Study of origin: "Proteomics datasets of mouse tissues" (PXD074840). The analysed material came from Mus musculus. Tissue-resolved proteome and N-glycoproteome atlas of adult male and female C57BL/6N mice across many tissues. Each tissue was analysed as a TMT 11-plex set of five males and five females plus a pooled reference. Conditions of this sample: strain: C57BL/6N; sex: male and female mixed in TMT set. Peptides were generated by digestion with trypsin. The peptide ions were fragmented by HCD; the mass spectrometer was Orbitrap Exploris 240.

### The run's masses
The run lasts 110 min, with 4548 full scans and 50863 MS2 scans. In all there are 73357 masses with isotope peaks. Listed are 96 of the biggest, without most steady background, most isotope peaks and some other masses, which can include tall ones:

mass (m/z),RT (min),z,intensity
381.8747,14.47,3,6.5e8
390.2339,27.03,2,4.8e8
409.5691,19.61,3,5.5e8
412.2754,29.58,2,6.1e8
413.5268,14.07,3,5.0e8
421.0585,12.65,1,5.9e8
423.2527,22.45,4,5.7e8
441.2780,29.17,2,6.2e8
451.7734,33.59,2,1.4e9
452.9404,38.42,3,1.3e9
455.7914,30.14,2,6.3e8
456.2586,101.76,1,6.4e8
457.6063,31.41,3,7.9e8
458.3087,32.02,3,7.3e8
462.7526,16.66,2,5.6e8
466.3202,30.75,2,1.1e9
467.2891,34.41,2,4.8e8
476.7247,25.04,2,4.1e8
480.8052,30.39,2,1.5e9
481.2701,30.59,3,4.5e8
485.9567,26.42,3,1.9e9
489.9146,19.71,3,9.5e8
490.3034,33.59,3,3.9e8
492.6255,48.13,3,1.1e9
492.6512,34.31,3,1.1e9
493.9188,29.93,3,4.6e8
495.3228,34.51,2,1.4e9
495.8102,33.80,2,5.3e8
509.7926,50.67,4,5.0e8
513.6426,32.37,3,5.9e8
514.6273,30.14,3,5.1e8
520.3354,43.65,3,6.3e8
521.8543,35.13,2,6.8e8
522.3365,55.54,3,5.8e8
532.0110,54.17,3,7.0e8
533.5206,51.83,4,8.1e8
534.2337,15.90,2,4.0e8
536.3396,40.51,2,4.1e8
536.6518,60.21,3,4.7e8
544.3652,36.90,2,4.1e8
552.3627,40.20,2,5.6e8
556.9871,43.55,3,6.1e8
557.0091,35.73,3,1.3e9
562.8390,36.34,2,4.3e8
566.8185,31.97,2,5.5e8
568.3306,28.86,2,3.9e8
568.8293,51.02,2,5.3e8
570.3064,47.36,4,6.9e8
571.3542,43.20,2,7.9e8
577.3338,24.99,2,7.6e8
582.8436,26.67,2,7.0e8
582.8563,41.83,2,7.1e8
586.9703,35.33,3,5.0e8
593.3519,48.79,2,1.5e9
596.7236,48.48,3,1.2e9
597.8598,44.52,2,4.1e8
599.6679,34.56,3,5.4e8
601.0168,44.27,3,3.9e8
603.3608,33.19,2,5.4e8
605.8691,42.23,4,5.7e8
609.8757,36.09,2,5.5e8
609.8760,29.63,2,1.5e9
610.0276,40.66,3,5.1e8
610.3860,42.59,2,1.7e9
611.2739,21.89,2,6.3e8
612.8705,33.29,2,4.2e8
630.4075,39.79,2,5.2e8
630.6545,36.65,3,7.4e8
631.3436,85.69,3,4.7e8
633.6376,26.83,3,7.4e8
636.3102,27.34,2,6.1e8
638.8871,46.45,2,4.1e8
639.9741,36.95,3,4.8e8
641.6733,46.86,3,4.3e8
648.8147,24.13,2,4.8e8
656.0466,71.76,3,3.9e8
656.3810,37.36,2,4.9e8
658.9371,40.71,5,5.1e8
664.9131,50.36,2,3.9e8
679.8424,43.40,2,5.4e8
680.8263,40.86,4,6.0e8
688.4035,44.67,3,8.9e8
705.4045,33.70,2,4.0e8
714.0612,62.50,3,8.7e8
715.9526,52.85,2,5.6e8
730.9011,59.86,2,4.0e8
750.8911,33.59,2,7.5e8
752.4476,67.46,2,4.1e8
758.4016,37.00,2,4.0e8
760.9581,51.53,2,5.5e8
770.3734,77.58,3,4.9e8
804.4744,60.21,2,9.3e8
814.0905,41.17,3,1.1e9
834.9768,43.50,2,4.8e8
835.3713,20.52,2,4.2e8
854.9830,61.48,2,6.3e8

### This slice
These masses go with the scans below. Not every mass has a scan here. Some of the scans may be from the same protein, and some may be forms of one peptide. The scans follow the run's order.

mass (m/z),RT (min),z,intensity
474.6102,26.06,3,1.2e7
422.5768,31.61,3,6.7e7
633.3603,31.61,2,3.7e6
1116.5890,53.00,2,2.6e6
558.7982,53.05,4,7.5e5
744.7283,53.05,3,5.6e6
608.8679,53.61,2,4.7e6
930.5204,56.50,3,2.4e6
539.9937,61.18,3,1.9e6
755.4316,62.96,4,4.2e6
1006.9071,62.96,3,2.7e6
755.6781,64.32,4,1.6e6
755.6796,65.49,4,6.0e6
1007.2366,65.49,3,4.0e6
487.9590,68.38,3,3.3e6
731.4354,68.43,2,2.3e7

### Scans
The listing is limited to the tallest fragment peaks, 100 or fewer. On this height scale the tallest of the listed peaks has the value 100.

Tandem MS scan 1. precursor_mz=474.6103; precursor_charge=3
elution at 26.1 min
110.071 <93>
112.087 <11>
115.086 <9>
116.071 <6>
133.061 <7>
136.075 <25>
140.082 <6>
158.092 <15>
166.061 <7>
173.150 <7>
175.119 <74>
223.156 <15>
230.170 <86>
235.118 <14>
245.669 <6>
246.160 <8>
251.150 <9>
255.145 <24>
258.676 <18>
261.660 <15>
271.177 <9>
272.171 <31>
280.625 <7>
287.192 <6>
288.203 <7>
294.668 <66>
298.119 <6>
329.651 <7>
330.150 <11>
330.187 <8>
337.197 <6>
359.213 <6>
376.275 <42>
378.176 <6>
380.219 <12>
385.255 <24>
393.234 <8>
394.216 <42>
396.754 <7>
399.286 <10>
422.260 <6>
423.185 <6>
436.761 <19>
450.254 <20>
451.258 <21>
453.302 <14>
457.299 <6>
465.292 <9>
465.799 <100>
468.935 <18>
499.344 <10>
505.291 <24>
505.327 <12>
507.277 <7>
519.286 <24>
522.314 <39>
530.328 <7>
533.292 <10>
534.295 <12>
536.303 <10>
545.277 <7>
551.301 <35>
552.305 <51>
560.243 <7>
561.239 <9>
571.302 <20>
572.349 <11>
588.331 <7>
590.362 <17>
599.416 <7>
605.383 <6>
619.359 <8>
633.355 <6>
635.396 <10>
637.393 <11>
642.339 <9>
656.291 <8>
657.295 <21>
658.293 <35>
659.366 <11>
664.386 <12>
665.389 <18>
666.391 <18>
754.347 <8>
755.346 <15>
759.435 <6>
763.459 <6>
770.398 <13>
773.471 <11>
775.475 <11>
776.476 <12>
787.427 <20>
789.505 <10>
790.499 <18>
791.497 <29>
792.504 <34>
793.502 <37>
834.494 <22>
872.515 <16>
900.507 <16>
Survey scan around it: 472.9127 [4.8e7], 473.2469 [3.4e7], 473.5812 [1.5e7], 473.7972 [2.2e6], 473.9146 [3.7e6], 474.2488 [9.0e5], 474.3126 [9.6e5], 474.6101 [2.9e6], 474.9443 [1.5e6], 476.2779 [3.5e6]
Leading candidate: [TMT6plex]-RSDAQIHIPR, secure
Fragment annotation: {"110.071": "immonium H", "112.087": "immonium R-NH3", "158.092": "y1-NH3", "175.119": "y1", "230.170": "intact tag", "255.145": "y2-NH3", "261.660": "y4++", "272.171": "y2", "294.668": "b3++", "330.187": "b4++", "385.255": "y3", "394.216": "b5++", "468.935": "p-NH3+++", "505.291": "y4-NH3", "519.286": "b7++", "522.314": "y4", "571.302": "b3-NH3", "588.331": "b3", "635.396": "y5", "642.339": "b4-NH3", "659.366": "b4", "759.435": "a5", "763.459": "y6", "770.398": "b5-NH3", "787.427": "b5", "834.494": "y7", "872.515": "a6", "900.507": "b6"}

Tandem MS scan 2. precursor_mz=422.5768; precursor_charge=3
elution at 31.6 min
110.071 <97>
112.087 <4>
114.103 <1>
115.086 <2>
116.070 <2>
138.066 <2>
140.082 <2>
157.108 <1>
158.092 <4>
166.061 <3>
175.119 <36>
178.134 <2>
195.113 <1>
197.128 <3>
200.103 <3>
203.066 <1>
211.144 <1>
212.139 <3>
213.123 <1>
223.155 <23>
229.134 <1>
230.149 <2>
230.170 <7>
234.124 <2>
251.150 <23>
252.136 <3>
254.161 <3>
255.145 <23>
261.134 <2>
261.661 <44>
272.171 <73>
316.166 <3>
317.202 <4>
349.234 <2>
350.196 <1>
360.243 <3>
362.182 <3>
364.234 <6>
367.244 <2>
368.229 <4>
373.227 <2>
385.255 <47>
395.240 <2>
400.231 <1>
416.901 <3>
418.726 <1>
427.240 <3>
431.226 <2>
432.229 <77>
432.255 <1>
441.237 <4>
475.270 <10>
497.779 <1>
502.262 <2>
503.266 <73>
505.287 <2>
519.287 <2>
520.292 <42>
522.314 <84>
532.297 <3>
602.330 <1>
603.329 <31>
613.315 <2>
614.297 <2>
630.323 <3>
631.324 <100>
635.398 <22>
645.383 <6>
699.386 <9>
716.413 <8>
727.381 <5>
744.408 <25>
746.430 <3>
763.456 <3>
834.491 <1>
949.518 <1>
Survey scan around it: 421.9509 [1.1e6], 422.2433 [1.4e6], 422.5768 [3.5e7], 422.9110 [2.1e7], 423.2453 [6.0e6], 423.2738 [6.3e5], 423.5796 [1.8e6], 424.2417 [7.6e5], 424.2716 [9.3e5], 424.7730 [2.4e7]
Relative to scan 1, this peptide measures about 156.10 Da lighter. The peaks in common include scan 1's y1, y2, y3, y4, y4++, y5, y6 and y7. Moved by the same mass, divided by the ion's charge: scan 1's b3 to 432.229 (b2 here), b4 to 503.266 (b3 here), b5 to 631.324 (b4 here), b6 to 744.408 (b5 here), b7++ to 441.237 (b6++ here).
Leading candidate: [TMT6plex]-SDAQIHIPR, secure
Fragment annotation: {"110.071": "immonium H", "112.087": "immonium R-NH3", "157.108": "y1-H2O", "158.092": "y1-NH3", "175.119": "y1", "200.103": "internal-AQ", "211.144": "internal-IP", "223.155": "internal-IH-CO", "230.170": "intact tag", "251.150": "internal-IH", "254.161": "y2-H2O", "255.145": "y2-NH3", "261.661": "y4++", "272.171": "y2", "317.202": "b1", "364.234": "internal-IHI", "367.244": "y3-H2O", "368.229": "y3-NH3", "385.255": "y3", "416.901": "p-NH3+++", "432.229": "b2", "441.237": "b6++", "497.779": "b7++", "503.266": "b3", "505.287": "y4-NH3", "522.314": "y4", "603.329": "a4", "613.315": "b4-H2O", "614.297": "b4-NH3", "631.324": "b4", "635.398": "y5", "716.413": "a5", "727.381": "b5-NH3", "744.408": "b5", "746.430": "y6-NH3", "763.456": "y6", "834.491": "y7", "949.518": "y8"}

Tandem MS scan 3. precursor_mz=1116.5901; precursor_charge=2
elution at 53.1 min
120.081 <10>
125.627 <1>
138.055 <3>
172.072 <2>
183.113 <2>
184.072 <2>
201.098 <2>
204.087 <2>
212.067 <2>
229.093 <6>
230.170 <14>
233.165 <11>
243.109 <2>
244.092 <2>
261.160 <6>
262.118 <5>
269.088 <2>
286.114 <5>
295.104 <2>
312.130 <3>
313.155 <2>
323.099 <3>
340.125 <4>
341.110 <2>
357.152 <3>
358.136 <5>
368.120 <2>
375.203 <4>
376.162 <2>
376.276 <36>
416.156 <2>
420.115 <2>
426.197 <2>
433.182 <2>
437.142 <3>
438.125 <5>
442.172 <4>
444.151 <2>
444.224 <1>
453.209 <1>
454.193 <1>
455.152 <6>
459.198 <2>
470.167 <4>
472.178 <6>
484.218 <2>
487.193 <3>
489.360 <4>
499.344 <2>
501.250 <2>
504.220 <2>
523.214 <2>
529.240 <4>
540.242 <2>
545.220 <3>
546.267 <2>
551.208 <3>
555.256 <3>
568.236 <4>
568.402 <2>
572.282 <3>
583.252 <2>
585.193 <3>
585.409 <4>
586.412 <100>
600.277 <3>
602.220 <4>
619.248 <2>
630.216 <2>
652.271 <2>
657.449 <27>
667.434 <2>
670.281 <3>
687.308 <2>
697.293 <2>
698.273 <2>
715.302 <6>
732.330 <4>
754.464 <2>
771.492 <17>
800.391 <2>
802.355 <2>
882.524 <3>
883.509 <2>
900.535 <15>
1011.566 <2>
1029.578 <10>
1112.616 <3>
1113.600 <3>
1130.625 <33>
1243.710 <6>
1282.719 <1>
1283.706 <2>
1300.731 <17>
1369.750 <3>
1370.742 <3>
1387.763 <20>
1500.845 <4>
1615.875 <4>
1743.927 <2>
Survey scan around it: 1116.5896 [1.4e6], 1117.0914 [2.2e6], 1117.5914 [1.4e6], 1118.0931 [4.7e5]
Leading candidate: IFNNGADLSGITEENAPLK[TMT6plex], secure
Fragment annotation: {"120.081": "immonium F", "172.072": "internal-NG", "201.098": "internal-NN-CO", "229.093": "internal-NN", "230.170": "intact tag", "233.165": "a2", "243.109": "internal-NGA", "244.092": "internal-EN", "261.160": "b2", "262.118": "internal-FN", "286.114": "internal-NNG", "357.152": "internal-NNGA", "358.136": "internal-NGAD", "375.203": "b3", "376.162": "internal-FNN", "376.276": "y1", "433.182": "internal-FNNG", "489.360": "y2", "529.240": "b5-NH3", "546.267": "b5", "568.402": "y3-H2O", "586.412": "y3", "600.277": "b6-NH3", "657.449": "y4", "715.302": "b7-NH3", "732.330": "b7", "754.464": "y5-NH3", "771.492": "y5", "882.524": "y6-H2O", "883.509": "y6-NH3", "900.535": "y6", "1011.566": "y7-H2O", "1029.578": "y7", "1112.616": "y8-H2O", "1113.600": "y8-NH3", "1130.625": "y8", "1243.710": "y9", "1282.719": "y10-H2O", "1283.706": "y10-NH3", "1300.731": "y10", "1369.750": "y11-H2O", "1370.742": "y11-NH3", "1387.763": "y11", "1500.845": "y12", "1615.875": "y13", "1743.927": "y15"}

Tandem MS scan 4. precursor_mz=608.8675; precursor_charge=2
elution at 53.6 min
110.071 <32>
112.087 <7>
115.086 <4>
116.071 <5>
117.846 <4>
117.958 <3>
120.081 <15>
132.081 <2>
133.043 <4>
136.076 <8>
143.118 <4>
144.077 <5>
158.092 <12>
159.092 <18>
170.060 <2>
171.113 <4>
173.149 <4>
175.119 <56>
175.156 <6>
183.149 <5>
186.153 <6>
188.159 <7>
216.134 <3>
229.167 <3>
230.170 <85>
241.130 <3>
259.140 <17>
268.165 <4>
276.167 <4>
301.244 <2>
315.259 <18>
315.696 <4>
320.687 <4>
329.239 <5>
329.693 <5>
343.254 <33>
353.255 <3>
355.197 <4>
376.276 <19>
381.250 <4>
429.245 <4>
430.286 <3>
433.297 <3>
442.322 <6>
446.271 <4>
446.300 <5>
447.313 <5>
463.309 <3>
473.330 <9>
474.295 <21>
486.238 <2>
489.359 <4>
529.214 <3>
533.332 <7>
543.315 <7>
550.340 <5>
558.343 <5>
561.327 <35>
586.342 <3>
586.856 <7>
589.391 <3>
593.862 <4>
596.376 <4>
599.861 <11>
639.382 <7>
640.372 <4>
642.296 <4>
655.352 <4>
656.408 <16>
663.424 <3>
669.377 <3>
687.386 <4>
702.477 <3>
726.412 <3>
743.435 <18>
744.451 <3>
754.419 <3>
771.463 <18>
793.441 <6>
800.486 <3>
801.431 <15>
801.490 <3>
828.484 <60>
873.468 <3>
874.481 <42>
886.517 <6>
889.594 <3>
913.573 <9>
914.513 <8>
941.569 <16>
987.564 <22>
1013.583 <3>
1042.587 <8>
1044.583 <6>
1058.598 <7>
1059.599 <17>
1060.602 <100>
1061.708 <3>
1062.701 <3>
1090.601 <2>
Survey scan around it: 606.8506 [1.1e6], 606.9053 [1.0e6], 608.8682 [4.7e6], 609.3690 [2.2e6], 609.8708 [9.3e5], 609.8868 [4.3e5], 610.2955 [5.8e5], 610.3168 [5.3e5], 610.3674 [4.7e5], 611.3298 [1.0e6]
Leading candidate: [TMT6plex]-LMSPLGITR, secure
Fragment annotation: {"112.087": "immonium R-NH3", "143.118": "internal-LG-CO", "158.092": "y1-NH3", "171.113": "internal-LG", "175.119": "y1", "230.170": "intact tag", "259.140": "y2-NH3", "268.165": "internal-PLG", "276.167": "y2", "315.259": "a1", "343.254": "b1", "355.197": "internal-SPLG", "381.250": "internal-PLGI", "429.245": "y4-NH3", "446.271": "y4", "446.300": "a2", "474.295": "b2", "533.332": "a3", "543.315": "b3-H2O", "561.327": "b3", "599.861": "p-H2O++", "639.382": "y6-NH3", "640.372": "b4-H2O", "656.408": "y6", "726.412": "y7-NH3", "743.435": "y7", "771.463": "b5", "800.486": "a6", "801.490": "a6 13C", "828.484": "b6", "874.481": "y8", "913.573": "a7", "941.569": "b7"}

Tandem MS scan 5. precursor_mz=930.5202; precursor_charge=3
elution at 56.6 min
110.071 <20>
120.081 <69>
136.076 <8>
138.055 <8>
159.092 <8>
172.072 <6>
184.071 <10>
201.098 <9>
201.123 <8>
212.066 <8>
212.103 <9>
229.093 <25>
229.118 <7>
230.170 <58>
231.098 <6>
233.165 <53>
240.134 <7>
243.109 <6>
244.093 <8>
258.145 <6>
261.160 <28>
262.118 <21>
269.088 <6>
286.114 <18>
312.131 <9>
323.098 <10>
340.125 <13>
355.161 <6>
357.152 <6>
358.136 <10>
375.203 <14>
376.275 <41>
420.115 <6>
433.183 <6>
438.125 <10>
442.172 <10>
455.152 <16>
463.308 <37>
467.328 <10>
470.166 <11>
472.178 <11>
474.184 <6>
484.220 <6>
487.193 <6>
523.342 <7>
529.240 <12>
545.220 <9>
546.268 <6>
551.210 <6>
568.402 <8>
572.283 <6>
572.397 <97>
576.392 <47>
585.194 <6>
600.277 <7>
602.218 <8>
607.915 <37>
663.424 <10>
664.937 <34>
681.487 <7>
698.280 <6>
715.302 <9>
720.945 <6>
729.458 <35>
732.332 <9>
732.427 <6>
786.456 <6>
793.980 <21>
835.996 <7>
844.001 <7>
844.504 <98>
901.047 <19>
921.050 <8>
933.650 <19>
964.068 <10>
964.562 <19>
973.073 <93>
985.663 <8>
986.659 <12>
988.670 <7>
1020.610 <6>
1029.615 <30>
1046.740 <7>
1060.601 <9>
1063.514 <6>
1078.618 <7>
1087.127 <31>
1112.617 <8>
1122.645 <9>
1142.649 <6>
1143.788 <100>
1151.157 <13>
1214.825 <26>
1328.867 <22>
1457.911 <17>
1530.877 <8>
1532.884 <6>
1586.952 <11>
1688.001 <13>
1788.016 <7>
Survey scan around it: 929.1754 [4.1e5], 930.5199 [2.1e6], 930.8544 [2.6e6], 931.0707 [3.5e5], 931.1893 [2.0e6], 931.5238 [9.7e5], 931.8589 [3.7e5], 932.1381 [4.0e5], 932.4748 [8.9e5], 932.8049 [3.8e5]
Relative to scan 3, the neutral mass is about 557.37 Da heavier. The peaks in common include scan 3's b2, b3, b5, b7 and y1. Shifted by that mass: scan 3's y2 to 1046.740 (y5 here), y3 to 1143.788 (y6 here), y4 to 1214.825 (y7 here), y5 to 1328.867 (y8 here), y6 to 1457.911 (y9 here).
Leading candidate: IFNNGADLSGITEENAPLK[TMT6plex]LSK[TMT6plex], secure
Fragment annotation: {"120.081": "immonium F", "172.072": "internal-NG", "201.098": "internal-NN-CO", "201.123": "internal-LS", "229.093": "internal-NN", "229.118": "internal-DL", "230.170": "intact tag", "231.098": "internal-TE", "233.165": "a2", "240.134": "internal-LSG-H2O", "243.109": "internal-NGA", "244.093": "internal-EN", "258.145": "internal-LSG", "261.160": "b2", "262.118": "internal-FN", "286.114": "internal-NNG", "357.152": "internal-NNGA", "358.136": "internal-NGAD", "375.203": "b3", "376.275": "y1", "433.183": "internal-FNNG", "463.308": "y2", "467.328": "y4++", "474.184": "internal-TEEN", "529.240": "b5-NH3", "546.268": "b5", "568.402": "internal-PLK[TMT6plex]", "572.397": "y6++", "576.392": "y3", "600.277": "b6-NH3", "607.915": "y7++", "664.937": "y8++", "681.487": "internal-PLK[TMT6plex]L", "715.302": "b7-NH3", "720.945": "y9-NH3++", "729.458": "y9++", "732.332": "b7", "793.980": "y10++", "835.996": "y11-NH3++", "844.504": "y11++", "901.047": "y12++", "921.050": "y13-NH3++", "933.650": "y4", "964.068": "y14-H2O++", "964.562": "y14-NH3++", "973.073": "y14++", "1020.610": "y15-H2O++", "1029.615": "y15++", "1046.740": "y5", "1078.618": "y16-NH3++", "1087.127": "y16++", "1122.645": "y17++", "1142.649": "y18-NH3++", "1143.788": "y6", "1151.157": "y18++", "1214.825": "y7", "1328.867": "y8", "1457.911": "y9", "1586.952": "y10", "1688.001": "y11"}

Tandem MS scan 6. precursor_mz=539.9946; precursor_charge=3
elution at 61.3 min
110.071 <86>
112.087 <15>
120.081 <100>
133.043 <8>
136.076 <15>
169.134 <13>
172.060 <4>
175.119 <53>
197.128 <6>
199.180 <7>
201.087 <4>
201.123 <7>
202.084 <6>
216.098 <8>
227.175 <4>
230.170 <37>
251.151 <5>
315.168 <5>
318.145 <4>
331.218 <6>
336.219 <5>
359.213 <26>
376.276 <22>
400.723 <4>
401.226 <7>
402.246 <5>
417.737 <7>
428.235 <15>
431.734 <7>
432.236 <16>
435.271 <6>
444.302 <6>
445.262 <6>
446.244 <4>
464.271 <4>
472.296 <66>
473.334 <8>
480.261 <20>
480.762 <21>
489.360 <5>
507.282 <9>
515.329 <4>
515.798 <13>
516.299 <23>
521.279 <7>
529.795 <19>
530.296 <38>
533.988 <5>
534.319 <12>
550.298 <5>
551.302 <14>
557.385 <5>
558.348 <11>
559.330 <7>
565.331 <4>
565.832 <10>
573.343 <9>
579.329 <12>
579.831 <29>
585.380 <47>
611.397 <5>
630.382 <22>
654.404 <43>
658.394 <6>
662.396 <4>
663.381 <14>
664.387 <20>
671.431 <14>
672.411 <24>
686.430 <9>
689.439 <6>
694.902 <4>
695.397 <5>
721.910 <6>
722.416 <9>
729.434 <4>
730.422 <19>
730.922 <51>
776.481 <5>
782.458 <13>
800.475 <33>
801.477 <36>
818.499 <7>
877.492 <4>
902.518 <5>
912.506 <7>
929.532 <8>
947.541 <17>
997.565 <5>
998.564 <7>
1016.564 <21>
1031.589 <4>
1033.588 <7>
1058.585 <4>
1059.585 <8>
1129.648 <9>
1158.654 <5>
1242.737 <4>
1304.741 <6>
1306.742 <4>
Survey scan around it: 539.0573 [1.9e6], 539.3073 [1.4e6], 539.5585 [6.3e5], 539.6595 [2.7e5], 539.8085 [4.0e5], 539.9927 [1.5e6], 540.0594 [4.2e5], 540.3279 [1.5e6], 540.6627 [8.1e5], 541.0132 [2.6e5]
Leading candidate: [TMT6plex]-ELISQFLLNRR, secure
Fragment annotation: {"112.087": "immonium R-NH3", "120.081": "immonium F", "175.119": "y1", "199.180": "internal-LI-CO", "201.123": "internal-IS", "216.098": "internal-SQ", "227.175": "internal-LI", "230.170": "intact tag", "331.218": "y2", "336.219": "y5++", "359.213": "b1", "428.235": "y3-NH3", "444.302": "a2", "445.262": "y3", "472.296": "b2", "533.988": "p-H2O+++", "534.319": "p-NH3+++", "557.385": "a3", "558.348": "y4", "565.331": "y9-NH3++", "585.380": "b3", "630.382": "y10++", "654.404": "b4-H2O", "671.431": "y5", "672.411": "b4", "782.458": "b5-H2O", "800.475": "b5", "801.477": "y6-NH3", "818.499": "y6", "929.532": "b6-H2O", "947.541": "b6", "1016.564": "y8-NH3", "1033.588": "y8", "1129.648": "y9-NH3", "1242.737": "y10-NH3"}

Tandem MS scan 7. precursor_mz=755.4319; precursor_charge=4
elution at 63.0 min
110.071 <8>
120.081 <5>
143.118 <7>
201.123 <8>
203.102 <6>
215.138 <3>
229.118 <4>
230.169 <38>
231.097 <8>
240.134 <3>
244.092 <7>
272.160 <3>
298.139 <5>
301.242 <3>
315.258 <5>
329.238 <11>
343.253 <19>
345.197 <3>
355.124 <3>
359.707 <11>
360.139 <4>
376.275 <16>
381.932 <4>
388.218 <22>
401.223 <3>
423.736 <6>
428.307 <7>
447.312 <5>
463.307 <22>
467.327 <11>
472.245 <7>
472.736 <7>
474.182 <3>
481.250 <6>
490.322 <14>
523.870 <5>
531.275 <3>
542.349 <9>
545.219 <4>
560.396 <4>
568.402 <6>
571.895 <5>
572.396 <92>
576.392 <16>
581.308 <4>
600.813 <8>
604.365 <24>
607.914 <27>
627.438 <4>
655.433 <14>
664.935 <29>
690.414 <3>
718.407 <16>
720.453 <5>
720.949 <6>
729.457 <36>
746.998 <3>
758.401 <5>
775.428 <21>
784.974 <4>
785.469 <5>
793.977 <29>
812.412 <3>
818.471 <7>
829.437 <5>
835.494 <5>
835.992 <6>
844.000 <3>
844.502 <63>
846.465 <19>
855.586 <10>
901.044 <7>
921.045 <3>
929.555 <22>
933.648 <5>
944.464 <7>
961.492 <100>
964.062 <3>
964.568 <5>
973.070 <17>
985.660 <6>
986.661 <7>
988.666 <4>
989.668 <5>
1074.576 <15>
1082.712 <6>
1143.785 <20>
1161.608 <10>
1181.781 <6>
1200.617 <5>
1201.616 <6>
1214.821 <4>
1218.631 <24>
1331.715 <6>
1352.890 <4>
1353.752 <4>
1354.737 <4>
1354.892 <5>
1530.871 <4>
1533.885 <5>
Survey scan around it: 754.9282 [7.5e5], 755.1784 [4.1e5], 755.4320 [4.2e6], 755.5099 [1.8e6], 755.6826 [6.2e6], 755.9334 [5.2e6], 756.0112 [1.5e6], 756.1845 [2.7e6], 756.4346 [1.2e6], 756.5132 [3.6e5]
Compared with scan 5, the neutral mass is about 229.16 Da heavier. Recurring here: scan 5's y7, y7++, y8++, y9++, y10++, y11++, y12++ and y14++. Moved by the same mass: that scan's b2 to 490.322, b3 to 604.365, b5 to 775.428, b7 to 961.492.
Leading candidate: [TMT6plex]-IFNNGADLSGITEENAPLK[TMT6plex]LSK[TMT6plex], secure
Fragment annotation: {"120.081": "immonium F", "201.123": "internal-LS", "203.102": "internal-TE-CO", "215.138": "internal-IT", "229.118": "internal-DL", "230.169": "intact tag", "231.097": "internal-TE", "244.092": "internal-EN", "272.160": "internal-GIT", "315.258": "a1", "343.253": "b1", "360.139": "internal-TEE", "376.275": "y1", "381.932": "y6+++", "463.307": "y2", "467.327": "y4++", "474.182": "internal-TEEN", "490.322": "b2", "523.870": "y5++", "568.402": "internal-PLK[TMT6plex]", "572.396": "y6++", "576.392": "y3", "604.365": "b3", "607.914": "y7++", "664.935": "y8++", "690.414": "a4", "718.407": "b4", "720.453": "y9-H2O++", "720.949": "y9-NH3++", "729.457": "y9++", "758.401": "b5-NH3", "775.428": "b5", "784.974": "y10-H2O++", "785.469": "y10-NH3++", "793.977": "y10++", "818.471": "a6", "829.437": "b6-NH3", "835.494": "y11-H2O++", "835.992": "y11-NH3++", "844.502": "y11++", "846.465": "b6", "901.044": "y12++", "921.045": "y13-NH3++", "929.555": "y13++", "933.648": "y4", "944.464": "b7-NH3", "961.492": "b7", "964.062": "y14-H2O++", "964.568": "y14-H2O++ 13C", "973.070": "y14++", "1074.576": "b8", "1143.785": "y6", "1161.608": "b9", "1200.617": "b10-H2O", "1201.616": "b10-H2O 13C", "1214.821": "y7", "1218.631": "b10", "1331.715": "b11"}
Further peaks fit a co-eluting peptide: [TMT6plex]-VVNIVPVIAK[TMT6plex] (2+, m/z 755.51): b2 428.307, y2 447.312, b3 542.349, y3 560.396, b4 655.433, y6 855.586, y8 1082.712, y9 1181.781

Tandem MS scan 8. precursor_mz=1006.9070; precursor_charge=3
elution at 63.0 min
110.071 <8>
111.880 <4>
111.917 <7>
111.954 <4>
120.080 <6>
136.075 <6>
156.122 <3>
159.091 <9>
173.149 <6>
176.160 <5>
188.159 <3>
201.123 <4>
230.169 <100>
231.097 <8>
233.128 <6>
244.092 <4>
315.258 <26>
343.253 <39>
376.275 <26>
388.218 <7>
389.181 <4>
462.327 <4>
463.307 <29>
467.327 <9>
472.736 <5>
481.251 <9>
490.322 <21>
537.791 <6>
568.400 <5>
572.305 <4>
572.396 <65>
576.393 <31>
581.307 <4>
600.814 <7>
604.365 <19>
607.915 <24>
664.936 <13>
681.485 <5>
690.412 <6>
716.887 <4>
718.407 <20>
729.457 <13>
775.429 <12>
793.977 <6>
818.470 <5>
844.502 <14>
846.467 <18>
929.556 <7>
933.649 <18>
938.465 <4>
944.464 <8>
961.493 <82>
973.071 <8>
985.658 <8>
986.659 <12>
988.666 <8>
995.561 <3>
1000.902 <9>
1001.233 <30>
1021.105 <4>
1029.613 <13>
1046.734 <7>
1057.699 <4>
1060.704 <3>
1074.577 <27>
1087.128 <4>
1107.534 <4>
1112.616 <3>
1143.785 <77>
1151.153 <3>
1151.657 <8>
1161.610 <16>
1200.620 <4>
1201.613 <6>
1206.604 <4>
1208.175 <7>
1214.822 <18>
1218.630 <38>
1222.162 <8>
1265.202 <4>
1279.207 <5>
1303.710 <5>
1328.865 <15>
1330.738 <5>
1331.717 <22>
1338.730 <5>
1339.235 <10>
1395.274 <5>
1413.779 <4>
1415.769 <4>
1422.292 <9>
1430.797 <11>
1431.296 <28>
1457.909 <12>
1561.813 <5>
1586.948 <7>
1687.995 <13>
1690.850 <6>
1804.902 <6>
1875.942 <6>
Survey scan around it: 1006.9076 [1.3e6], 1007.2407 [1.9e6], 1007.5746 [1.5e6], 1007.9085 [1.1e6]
The same neutral mass as scan 7, at another charge and at about the same time. Shared peaks include that scan's y7, y7++, y8++, y9++, y10++, y11++, y13++ and y14++.
Leading candidate: [TMT6plex]-IFNNGADLSGITEENAPLK[TMT6plex]LSK[TMT6plex], secure
Fragment annotation: {"120.080": "immonium F", "201.123": "internal-LS", "230.169": "intact tag", "231.097": "internal-TE", "244.092": "internal-EN", "315.258": "a1", "343.253": "b1", "376.275": "y1", "462.327": "a2", "463.307": "y2", "467.327": "y4++", "490.322": "b2", "568.400": "internal-PLK[TMT6plex]", "572.396": "y6++", "576.393": "y3", "604.365": "b3", "607.915": "y7++", "664.936": "y8++", "681.485": "internal-PLK[TMT6plex]L", "690.412": "a4", "718.407": "b4", "729.457": "y9++", "775.429": "b5", "793.977": "y10++", "818.470": "a6", "844.502": "y11++", "846.467": "b6", "929.556": "y13++", "933.649": "y4", "944.464": "b7-NH3", "961.493": "b7", "973.071": "y14++", "1000.902": "p-H2O+++", "1001.233": "p-NH3+++", "1021.105": "y15-NH3++", "1029.613": "y15++", "1046.734": "y5", "1074.577": "b8", "1087.128": "y16++", "1143.785": "y6", "1151.153": "y18++", "1151.657": "y18++ 13C", "1161.610": "b9", "1200.620": "b10-H2O", "1201.613": "b10-NH3", "1208.175": "y19++", "1214.822": "y7", "1218.630": "b10", "1222.162": "b19++", "1265.202": "y20++", "1328.865": "y8", "1331.717": "b11", "1338.730": "y21++", "1339.235": "y21++ 13C", "1457.909": "y9", "1561.813": "b13", "1586.948": "y10", "1687.995": "y11", "1690.850": "b14", "1804.902": "b15", "1875.942": "b16"}

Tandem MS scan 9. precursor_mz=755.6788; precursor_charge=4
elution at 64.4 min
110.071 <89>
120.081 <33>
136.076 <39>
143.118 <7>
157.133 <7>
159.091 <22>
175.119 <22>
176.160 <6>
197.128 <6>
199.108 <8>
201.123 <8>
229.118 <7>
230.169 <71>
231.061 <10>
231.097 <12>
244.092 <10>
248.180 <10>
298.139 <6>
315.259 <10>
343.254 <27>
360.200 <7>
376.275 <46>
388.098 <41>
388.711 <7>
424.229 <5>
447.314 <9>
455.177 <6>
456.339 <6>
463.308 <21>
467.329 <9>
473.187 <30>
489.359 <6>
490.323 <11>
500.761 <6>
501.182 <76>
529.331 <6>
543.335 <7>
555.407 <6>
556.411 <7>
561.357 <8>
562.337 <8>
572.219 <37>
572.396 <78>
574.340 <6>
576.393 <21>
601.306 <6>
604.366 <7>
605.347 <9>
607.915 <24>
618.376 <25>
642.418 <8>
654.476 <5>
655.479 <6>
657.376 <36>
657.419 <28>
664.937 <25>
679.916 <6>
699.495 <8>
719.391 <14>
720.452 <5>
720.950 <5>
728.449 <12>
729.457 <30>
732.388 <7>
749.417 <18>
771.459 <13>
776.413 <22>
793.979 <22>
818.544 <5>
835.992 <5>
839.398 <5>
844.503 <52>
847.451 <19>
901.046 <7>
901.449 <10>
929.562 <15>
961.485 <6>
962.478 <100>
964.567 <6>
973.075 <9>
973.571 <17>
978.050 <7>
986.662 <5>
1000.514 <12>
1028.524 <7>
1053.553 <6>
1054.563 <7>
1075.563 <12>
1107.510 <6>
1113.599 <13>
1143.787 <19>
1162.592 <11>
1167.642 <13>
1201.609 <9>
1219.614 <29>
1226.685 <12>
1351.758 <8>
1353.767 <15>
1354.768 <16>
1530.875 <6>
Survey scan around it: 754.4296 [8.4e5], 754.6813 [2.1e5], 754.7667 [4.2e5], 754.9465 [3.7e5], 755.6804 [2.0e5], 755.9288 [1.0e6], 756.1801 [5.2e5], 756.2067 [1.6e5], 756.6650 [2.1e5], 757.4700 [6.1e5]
Against scan 8, the neutral mass is about 0.99 Da heavier. The peaks in common include that scan's y6++, y7++, y8++, y9++, y10++, y11++, y13++ and y14++. Moved by the same mass: scan 8's b4 to 719.391, b5 to 776.413, b6 to 847.451, b7 to 962.478, b8 to 1075.563.
Leading candidate: [TMT6plex]-IFNN[Deamidated]GADLSGITEENAPLK[TMT6plex]LSK[TMT6plex], probable; [TMT6plex]-IFN[Deamidated]NGADLSGITEENAPLK[TMT6plex]LSK[TMT6plex], outside chance
Fragment annotation for the leading candidate: {"120.081": "immonium F", "201.123": "internal-LS", "229.118": "internal-DL", "230.169": "intact tag", "231.097": "internal-TE", "244.092": "internal-EN", "315.259": "a1", "343.254": "b1", "376.275": "y1", "463.308": "y2", "467.329": "y4++", "490.323": "b2", "572.396": "y6++", "576.393": "y3", "604.366": "b3", "607.915": "y7++", "664.937": "y8++", "719.391": "b4", "720.452": "y9-H2O++", "720.950": "y9-NH3++", "729.457": "y9++", "776.413": "b5", "793.979": "y10++", "835.992": "y11-NH3++", "844.503": "y11++", "847.451": "b6", "901.046": "y12++", "929.562": "y13++", "962.478": "b7", "964.567": "y14-NH3++", "973.075": "y14++", "973.571": "y14++ 13C", "1075.563": "b8", "1143.787": "y6", "1162.592": "b9", "1201.609": "b10-H2O", "1219.614": "b10"}

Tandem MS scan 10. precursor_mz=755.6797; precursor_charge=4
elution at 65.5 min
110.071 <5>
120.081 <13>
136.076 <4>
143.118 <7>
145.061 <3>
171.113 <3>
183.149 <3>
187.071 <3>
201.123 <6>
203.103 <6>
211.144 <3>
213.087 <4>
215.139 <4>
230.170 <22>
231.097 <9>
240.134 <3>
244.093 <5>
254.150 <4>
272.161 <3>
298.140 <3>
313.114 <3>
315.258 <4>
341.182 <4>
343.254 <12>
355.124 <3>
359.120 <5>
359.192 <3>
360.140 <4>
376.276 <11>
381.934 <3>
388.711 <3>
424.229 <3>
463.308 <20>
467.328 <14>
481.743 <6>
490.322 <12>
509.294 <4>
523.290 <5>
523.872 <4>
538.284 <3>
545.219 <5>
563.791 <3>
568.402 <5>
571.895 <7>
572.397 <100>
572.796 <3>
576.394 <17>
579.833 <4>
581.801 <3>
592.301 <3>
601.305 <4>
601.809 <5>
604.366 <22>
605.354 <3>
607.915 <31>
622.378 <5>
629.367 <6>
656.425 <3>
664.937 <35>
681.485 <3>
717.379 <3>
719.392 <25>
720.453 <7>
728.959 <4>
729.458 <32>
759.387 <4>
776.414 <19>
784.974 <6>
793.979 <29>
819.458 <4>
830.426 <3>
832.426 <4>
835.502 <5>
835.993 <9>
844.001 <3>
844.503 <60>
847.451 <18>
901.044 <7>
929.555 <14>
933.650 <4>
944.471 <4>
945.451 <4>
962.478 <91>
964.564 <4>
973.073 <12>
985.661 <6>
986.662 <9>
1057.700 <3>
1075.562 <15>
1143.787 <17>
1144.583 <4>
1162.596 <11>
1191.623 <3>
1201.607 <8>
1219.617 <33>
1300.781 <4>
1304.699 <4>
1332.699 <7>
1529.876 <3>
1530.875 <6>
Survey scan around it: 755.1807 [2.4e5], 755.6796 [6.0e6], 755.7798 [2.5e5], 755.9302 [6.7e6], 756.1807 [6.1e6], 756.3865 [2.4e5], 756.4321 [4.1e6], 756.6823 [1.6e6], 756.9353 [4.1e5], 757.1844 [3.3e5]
Same precursor as scan 9. The peaks in common include that scan's y7++, y8++, y9++, y10++, y11++, y12++, y13++ and y14++.
Leading candidate: [TMT6plex]-IFNN[Deamidated]GADLSGITEENAPLK[TMT6plex]LSK[TMT6plex], probable
Fragment annotation: {"120.081": "immonium F", "143.118": "internal-GI-CO", "145.061": "internal-SG", "171.113": "internal-GI", "183.149": "internal-PL-CO", "187.071": "internal-AD", "201.123": "internal-LS", "203.103": "internal-TE-CO", "211.144": "internal-PL", "213.087": "internal-TE-H2O", "215.139": "internal-IT", "230.170": "intact tag", "231.097": "internal-TE", "244.093": "internal-EN", "254.150": "internal-GIT-H2O", "272.161": "internal-GIT", "315.258": "a1", "343.254": "b1", "359.120": "internal-N[Deamidated]GAD", "359.192": "internal-SGIT", "360.140": "internal-TEE", "376.276": "y1", "381.934": "y6+++", "463.308": "y2", "467.328": "y4++", "490.322": "b2", "523.872": "y5++", "568.402": "internal-PLK[TMT6plex]", "572.397": "y6++", "576.394": "y3", "604.366": "b3", "607.915": "y7++", "656.425": "y8-NH3++", "664.937": "y8++", "681.485": "internal-PLK[TMT6plex]L", "719.392": "b4", "720.453": "y9-H2O++", "729.458": "y9++", "759.387": "b5-NH3", "776.414": "b5", "784.974": "y10-H2O++", "793.979": "y10++", "819.458": "a6", "830.426": "b6-NH3", "835.502": "y11-H2O++", "835.993": "y11-NH3++", "844.503": "y11++", "847.451": "b6", "901.044": "y12++", "929.555": "y13++", "933.650": "y4", "944.471": "b7-H2O", "945.451": "b7-NH3", "962.478": "b7", "964.564": "y14-NH3++", "973.073": "y14++", "1075.562": "b8", "1143.787": "y6", "1144.583": "b9-H2O", "1162.596": "b9", "1191.623": "a10", "1201.607": "b10-H2O", "1219.617": "b10", "1304.699": "a11", "1332.699": "b11"}

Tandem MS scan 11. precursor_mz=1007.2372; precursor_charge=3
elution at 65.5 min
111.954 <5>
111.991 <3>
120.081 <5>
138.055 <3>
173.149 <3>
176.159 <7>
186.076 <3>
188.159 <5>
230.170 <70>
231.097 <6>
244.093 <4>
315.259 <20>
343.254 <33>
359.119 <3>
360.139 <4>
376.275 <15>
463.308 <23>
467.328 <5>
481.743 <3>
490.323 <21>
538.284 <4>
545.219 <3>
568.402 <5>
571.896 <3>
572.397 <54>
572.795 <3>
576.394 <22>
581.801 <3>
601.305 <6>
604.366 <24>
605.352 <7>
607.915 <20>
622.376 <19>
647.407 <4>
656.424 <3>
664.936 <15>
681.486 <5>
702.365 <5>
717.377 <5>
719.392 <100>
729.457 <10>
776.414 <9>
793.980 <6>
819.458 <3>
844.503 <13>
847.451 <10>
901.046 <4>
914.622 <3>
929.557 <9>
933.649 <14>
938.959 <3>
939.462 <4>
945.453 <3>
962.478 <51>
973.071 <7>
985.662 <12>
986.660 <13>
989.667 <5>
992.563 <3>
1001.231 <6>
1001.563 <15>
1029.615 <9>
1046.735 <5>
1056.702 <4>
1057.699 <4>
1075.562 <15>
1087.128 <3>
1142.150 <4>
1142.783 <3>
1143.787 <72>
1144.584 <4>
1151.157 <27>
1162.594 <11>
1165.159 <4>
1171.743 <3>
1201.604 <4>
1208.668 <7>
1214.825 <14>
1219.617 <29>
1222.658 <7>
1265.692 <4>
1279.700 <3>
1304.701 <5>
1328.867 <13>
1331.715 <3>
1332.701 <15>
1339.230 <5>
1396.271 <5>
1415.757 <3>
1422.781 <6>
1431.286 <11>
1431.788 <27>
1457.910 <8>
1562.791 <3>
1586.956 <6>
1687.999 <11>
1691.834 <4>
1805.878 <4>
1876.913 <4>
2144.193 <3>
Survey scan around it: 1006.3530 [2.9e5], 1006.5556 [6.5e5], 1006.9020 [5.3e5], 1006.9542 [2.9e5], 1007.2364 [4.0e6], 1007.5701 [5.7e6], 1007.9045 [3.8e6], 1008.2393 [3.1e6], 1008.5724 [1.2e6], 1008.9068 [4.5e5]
Same neutral mass as scan 10, at another charge and at about the same time. Recurring here: scan 10's y7++, y8++, y9++, y10++, y11++, y12++, y13++ and y14++.
Leading candidate: [TMT6plex]-IFNN[Deamidated]GADLSGITEENAPLK[TMT6plex]LSK[TMT6plex], secure
Fragment annotation: {"120.081": "immonium F", "230.170": "intact tag", "231.097": "internal-TE", "244.093": "internal-EN", "315.259": "a1", "343.254": "b1", "359.119": "internal-N[Deamidated]GAD", "360.139": "internal-TEE", "376.275": "y1", "463.308": "y2", "467.328": "y4++", "490.323": "b2", "568.402": "internal-PLK[TMT6plex]", "572.397": "y6++", "576.394": "y3", "604.366": "b3", "607.915": "y7++", "656.424": "y8-NH3++", "664.936": "y8++", "681.486": "internal-PLK[TMT6plex]L", "702.365": "b4-NH3", "719.392": "b4", "729.457": "y9++", "776.414": "b5", "793.980": "y10++", "819.458": "a6", "844.503": "y11++", "847.451": "b6", "901.046": "y12++", "929.557": "y13++", "933.649": "y4", "945.453": "b7-NH3", "962.478": "b7", "973.071": "y14++", "1001.231": "p-H2O+++", "1001.563": "p-NH3+++", "1029.615": "y15++", "1046.735": "y5", "1075.562": "b8", "1087.128": "y16++", "1142.150": "y18-H2O++", "1143.787": "y6", "1144.584": "b9-H2O", "1151.157": "y18++", "1162.594": "b9", "1201.604": "b10-H2O", "1208.668": "y19++", "1214.825": "y7", "1219.617": "b10", "1222.658": "b19++", "1265.692": "y20++", "1304.701": "a11", "1328.867": "y8", "1332.701": "b11", "1339.230": "y21++", "1457.910": "y9", "1562.791": "b13", "1586.956": "y10", "1687.999": "y11", "1691.834": "b14", "1805.878": "b15", "1876.913": "b16"}

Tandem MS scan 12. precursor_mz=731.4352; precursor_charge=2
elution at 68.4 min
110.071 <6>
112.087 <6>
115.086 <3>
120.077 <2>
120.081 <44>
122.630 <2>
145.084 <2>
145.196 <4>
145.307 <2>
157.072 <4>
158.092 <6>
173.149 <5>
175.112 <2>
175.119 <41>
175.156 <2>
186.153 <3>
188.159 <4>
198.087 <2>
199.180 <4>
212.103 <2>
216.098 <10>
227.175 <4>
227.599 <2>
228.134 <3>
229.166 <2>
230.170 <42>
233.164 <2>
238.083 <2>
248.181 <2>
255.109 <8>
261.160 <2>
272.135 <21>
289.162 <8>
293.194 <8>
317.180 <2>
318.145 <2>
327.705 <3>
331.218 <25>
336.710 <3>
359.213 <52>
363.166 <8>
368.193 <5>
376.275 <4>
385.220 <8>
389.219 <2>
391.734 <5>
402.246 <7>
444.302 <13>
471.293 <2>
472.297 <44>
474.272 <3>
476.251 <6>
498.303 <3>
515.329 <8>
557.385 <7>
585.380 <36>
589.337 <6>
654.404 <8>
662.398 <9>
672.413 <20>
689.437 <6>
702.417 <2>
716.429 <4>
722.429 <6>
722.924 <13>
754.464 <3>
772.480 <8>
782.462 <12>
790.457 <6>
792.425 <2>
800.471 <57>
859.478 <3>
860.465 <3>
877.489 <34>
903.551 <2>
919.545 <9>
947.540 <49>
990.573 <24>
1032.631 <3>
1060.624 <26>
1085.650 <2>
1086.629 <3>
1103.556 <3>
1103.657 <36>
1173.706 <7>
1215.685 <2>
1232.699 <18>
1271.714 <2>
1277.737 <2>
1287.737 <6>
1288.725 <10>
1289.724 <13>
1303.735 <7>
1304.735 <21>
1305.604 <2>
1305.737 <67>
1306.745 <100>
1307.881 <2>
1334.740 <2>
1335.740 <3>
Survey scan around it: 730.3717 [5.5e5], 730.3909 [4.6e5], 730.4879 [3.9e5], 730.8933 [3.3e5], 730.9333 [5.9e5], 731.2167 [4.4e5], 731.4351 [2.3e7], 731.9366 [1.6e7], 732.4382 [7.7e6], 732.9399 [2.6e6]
Against scan 6, this peptide measures about 156.11 Da lighter. The peaks in common include scan 6's b1, b2, b3, b4, b5, b6 and y1. Shifted by that mass: that scan's y3 to 289.162 (y2 here), y4 to 402.246 (y3 here), y5 to 515.329 (y4 here), y6 to 662.398 (y5 here), y8 to 877.489 (y7 here).
Leading candidate: [TMT6plex]-ELISQFLLNR, secure
Fragment annotation: {"112.087": "immonium R-NH3", "120.081": "immonium F", "158.092": "y1-NH3", "175.119": "y1", "198.087": "internal-SQ-H2O", "199.180": "internal-LI-CO", "216.098": "internal-SQ", "227.175": "internal-LI", "228.134": "internal-LN", "230.170": "intact tag", "233.164": "internal-FL-CO", "261.160": "internal-FL", "272.135": "y2-NH3", "289.162": "y2", "331.218": "a1", "359.213": "b1", "363.166": "internal-SQF", "385.220": "y3-NH3", "389.219": "internal-QFL", "402.246": "y3", "444.302": "a2", "472.297": "b2", "476.251": "internal-ISQF", "498.303": "y4-NH3", "515.329": "y4", "557.385": "a3", "585.380": "b3", "654.404": "b4-H2O", "662.398": "y5", "672.413": "b4", "722.429": "p-H2O++", "722.924": "p-NH3++", "772.480": "a5", "782.462": "b5-H2O", "790.457": "y6", "800.471": "b5", "859.478": "y7-H2O", "860.465": "y7-NH3", "877.489": "y7", "919.545": "a6", "947.540": "b6", "990.573": "y8", "1032.631": "a7", "1060.624": "b7", "1085.650": "y9-H2O", "1086.629": "y9-NH3", "1103.657": "y9", "1173.706": "b8"}

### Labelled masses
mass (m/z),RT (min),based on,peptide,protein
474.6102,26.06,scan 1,[TMT6plex]-RSDAQIHIPR,Serpina1d
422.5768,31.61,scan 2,[TMT6plex]-SDAQIHIPR,Serpina1d
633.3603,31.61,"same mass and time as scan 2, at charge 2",[TMT6plex]-SDAQIHIPR,Serpina1d
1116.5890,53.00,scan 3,IFNNGADLSGITEENAPLK[TMT6plex],Serpina1d (or a close relative)
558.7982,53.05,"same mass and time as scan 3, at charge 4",IFNNGADLSGITEENAPLK[TMT6plex],Serpina1d (or a close relative)
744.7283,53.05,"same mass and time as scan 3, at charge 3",IFNNGADLSGITEENAPLK[TMT6plex],Serpina1d (or a close relative)
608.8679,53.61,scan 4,[TMT6plex]-LMSPLGITR,Serpina1d (or a close relative)
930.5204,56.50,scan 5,IFNNGADLSGITEENAPLK[TMT6plex]LSK[TMT6plex],Serpina1d (or a close relative)
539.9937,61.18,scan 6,[TMT6plex]-ELISQFLLNRR,Serpina1d
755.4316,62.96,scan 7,[TMT6plex]-IFNNGADLSGITEENAPLK[TMT6plex]LSK[TMT6plex],Serpina1d (or a close relative)
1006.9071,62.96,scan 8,[TMT6plex]-IFNNGADLSGITEENAPLK[TMT6plex]LSK[TMT6plex],Serpina1d (or a close relative)
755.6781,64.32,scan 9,[TMT6plex]-IFNN[Deamidated]GADLSGITEENAPLK[TMT6plex]LSK[TMT6plex] (site uncertain),Serpina1d (or a close relative)
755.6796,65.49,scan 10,[TMT6plex]-IFNN[Deamidated]GADLSGITEENAPLK[TMT6plex]LSK[TMT6plex],Serpina1d (or a close relative)
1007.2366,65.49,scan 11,[TMT6plex]-IFNN[Deamidated]GADLSGITEENAPLK[TMT6plex]LSK[TMT6plex],Serpina1d (or a close relative)
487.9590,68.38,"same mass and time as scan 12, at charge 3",[TMT6plex]-ELISQFLLNR,Serpina1d
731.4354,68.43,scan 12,[TMT6plex]-ELISQFLLNR,Serpina1d

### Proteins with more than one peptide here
- Scans 1, 2, 3, 4, 5, 6, 7, 8, 9, 10, 11 and 12: 7 peptides of Alpha-1-antitrypsin 1-4 (Serpina1d, Q00897). These scans cover residues 288-308 and 320-350 of its 413 residues. 3 of the peptides could also come from a close relative.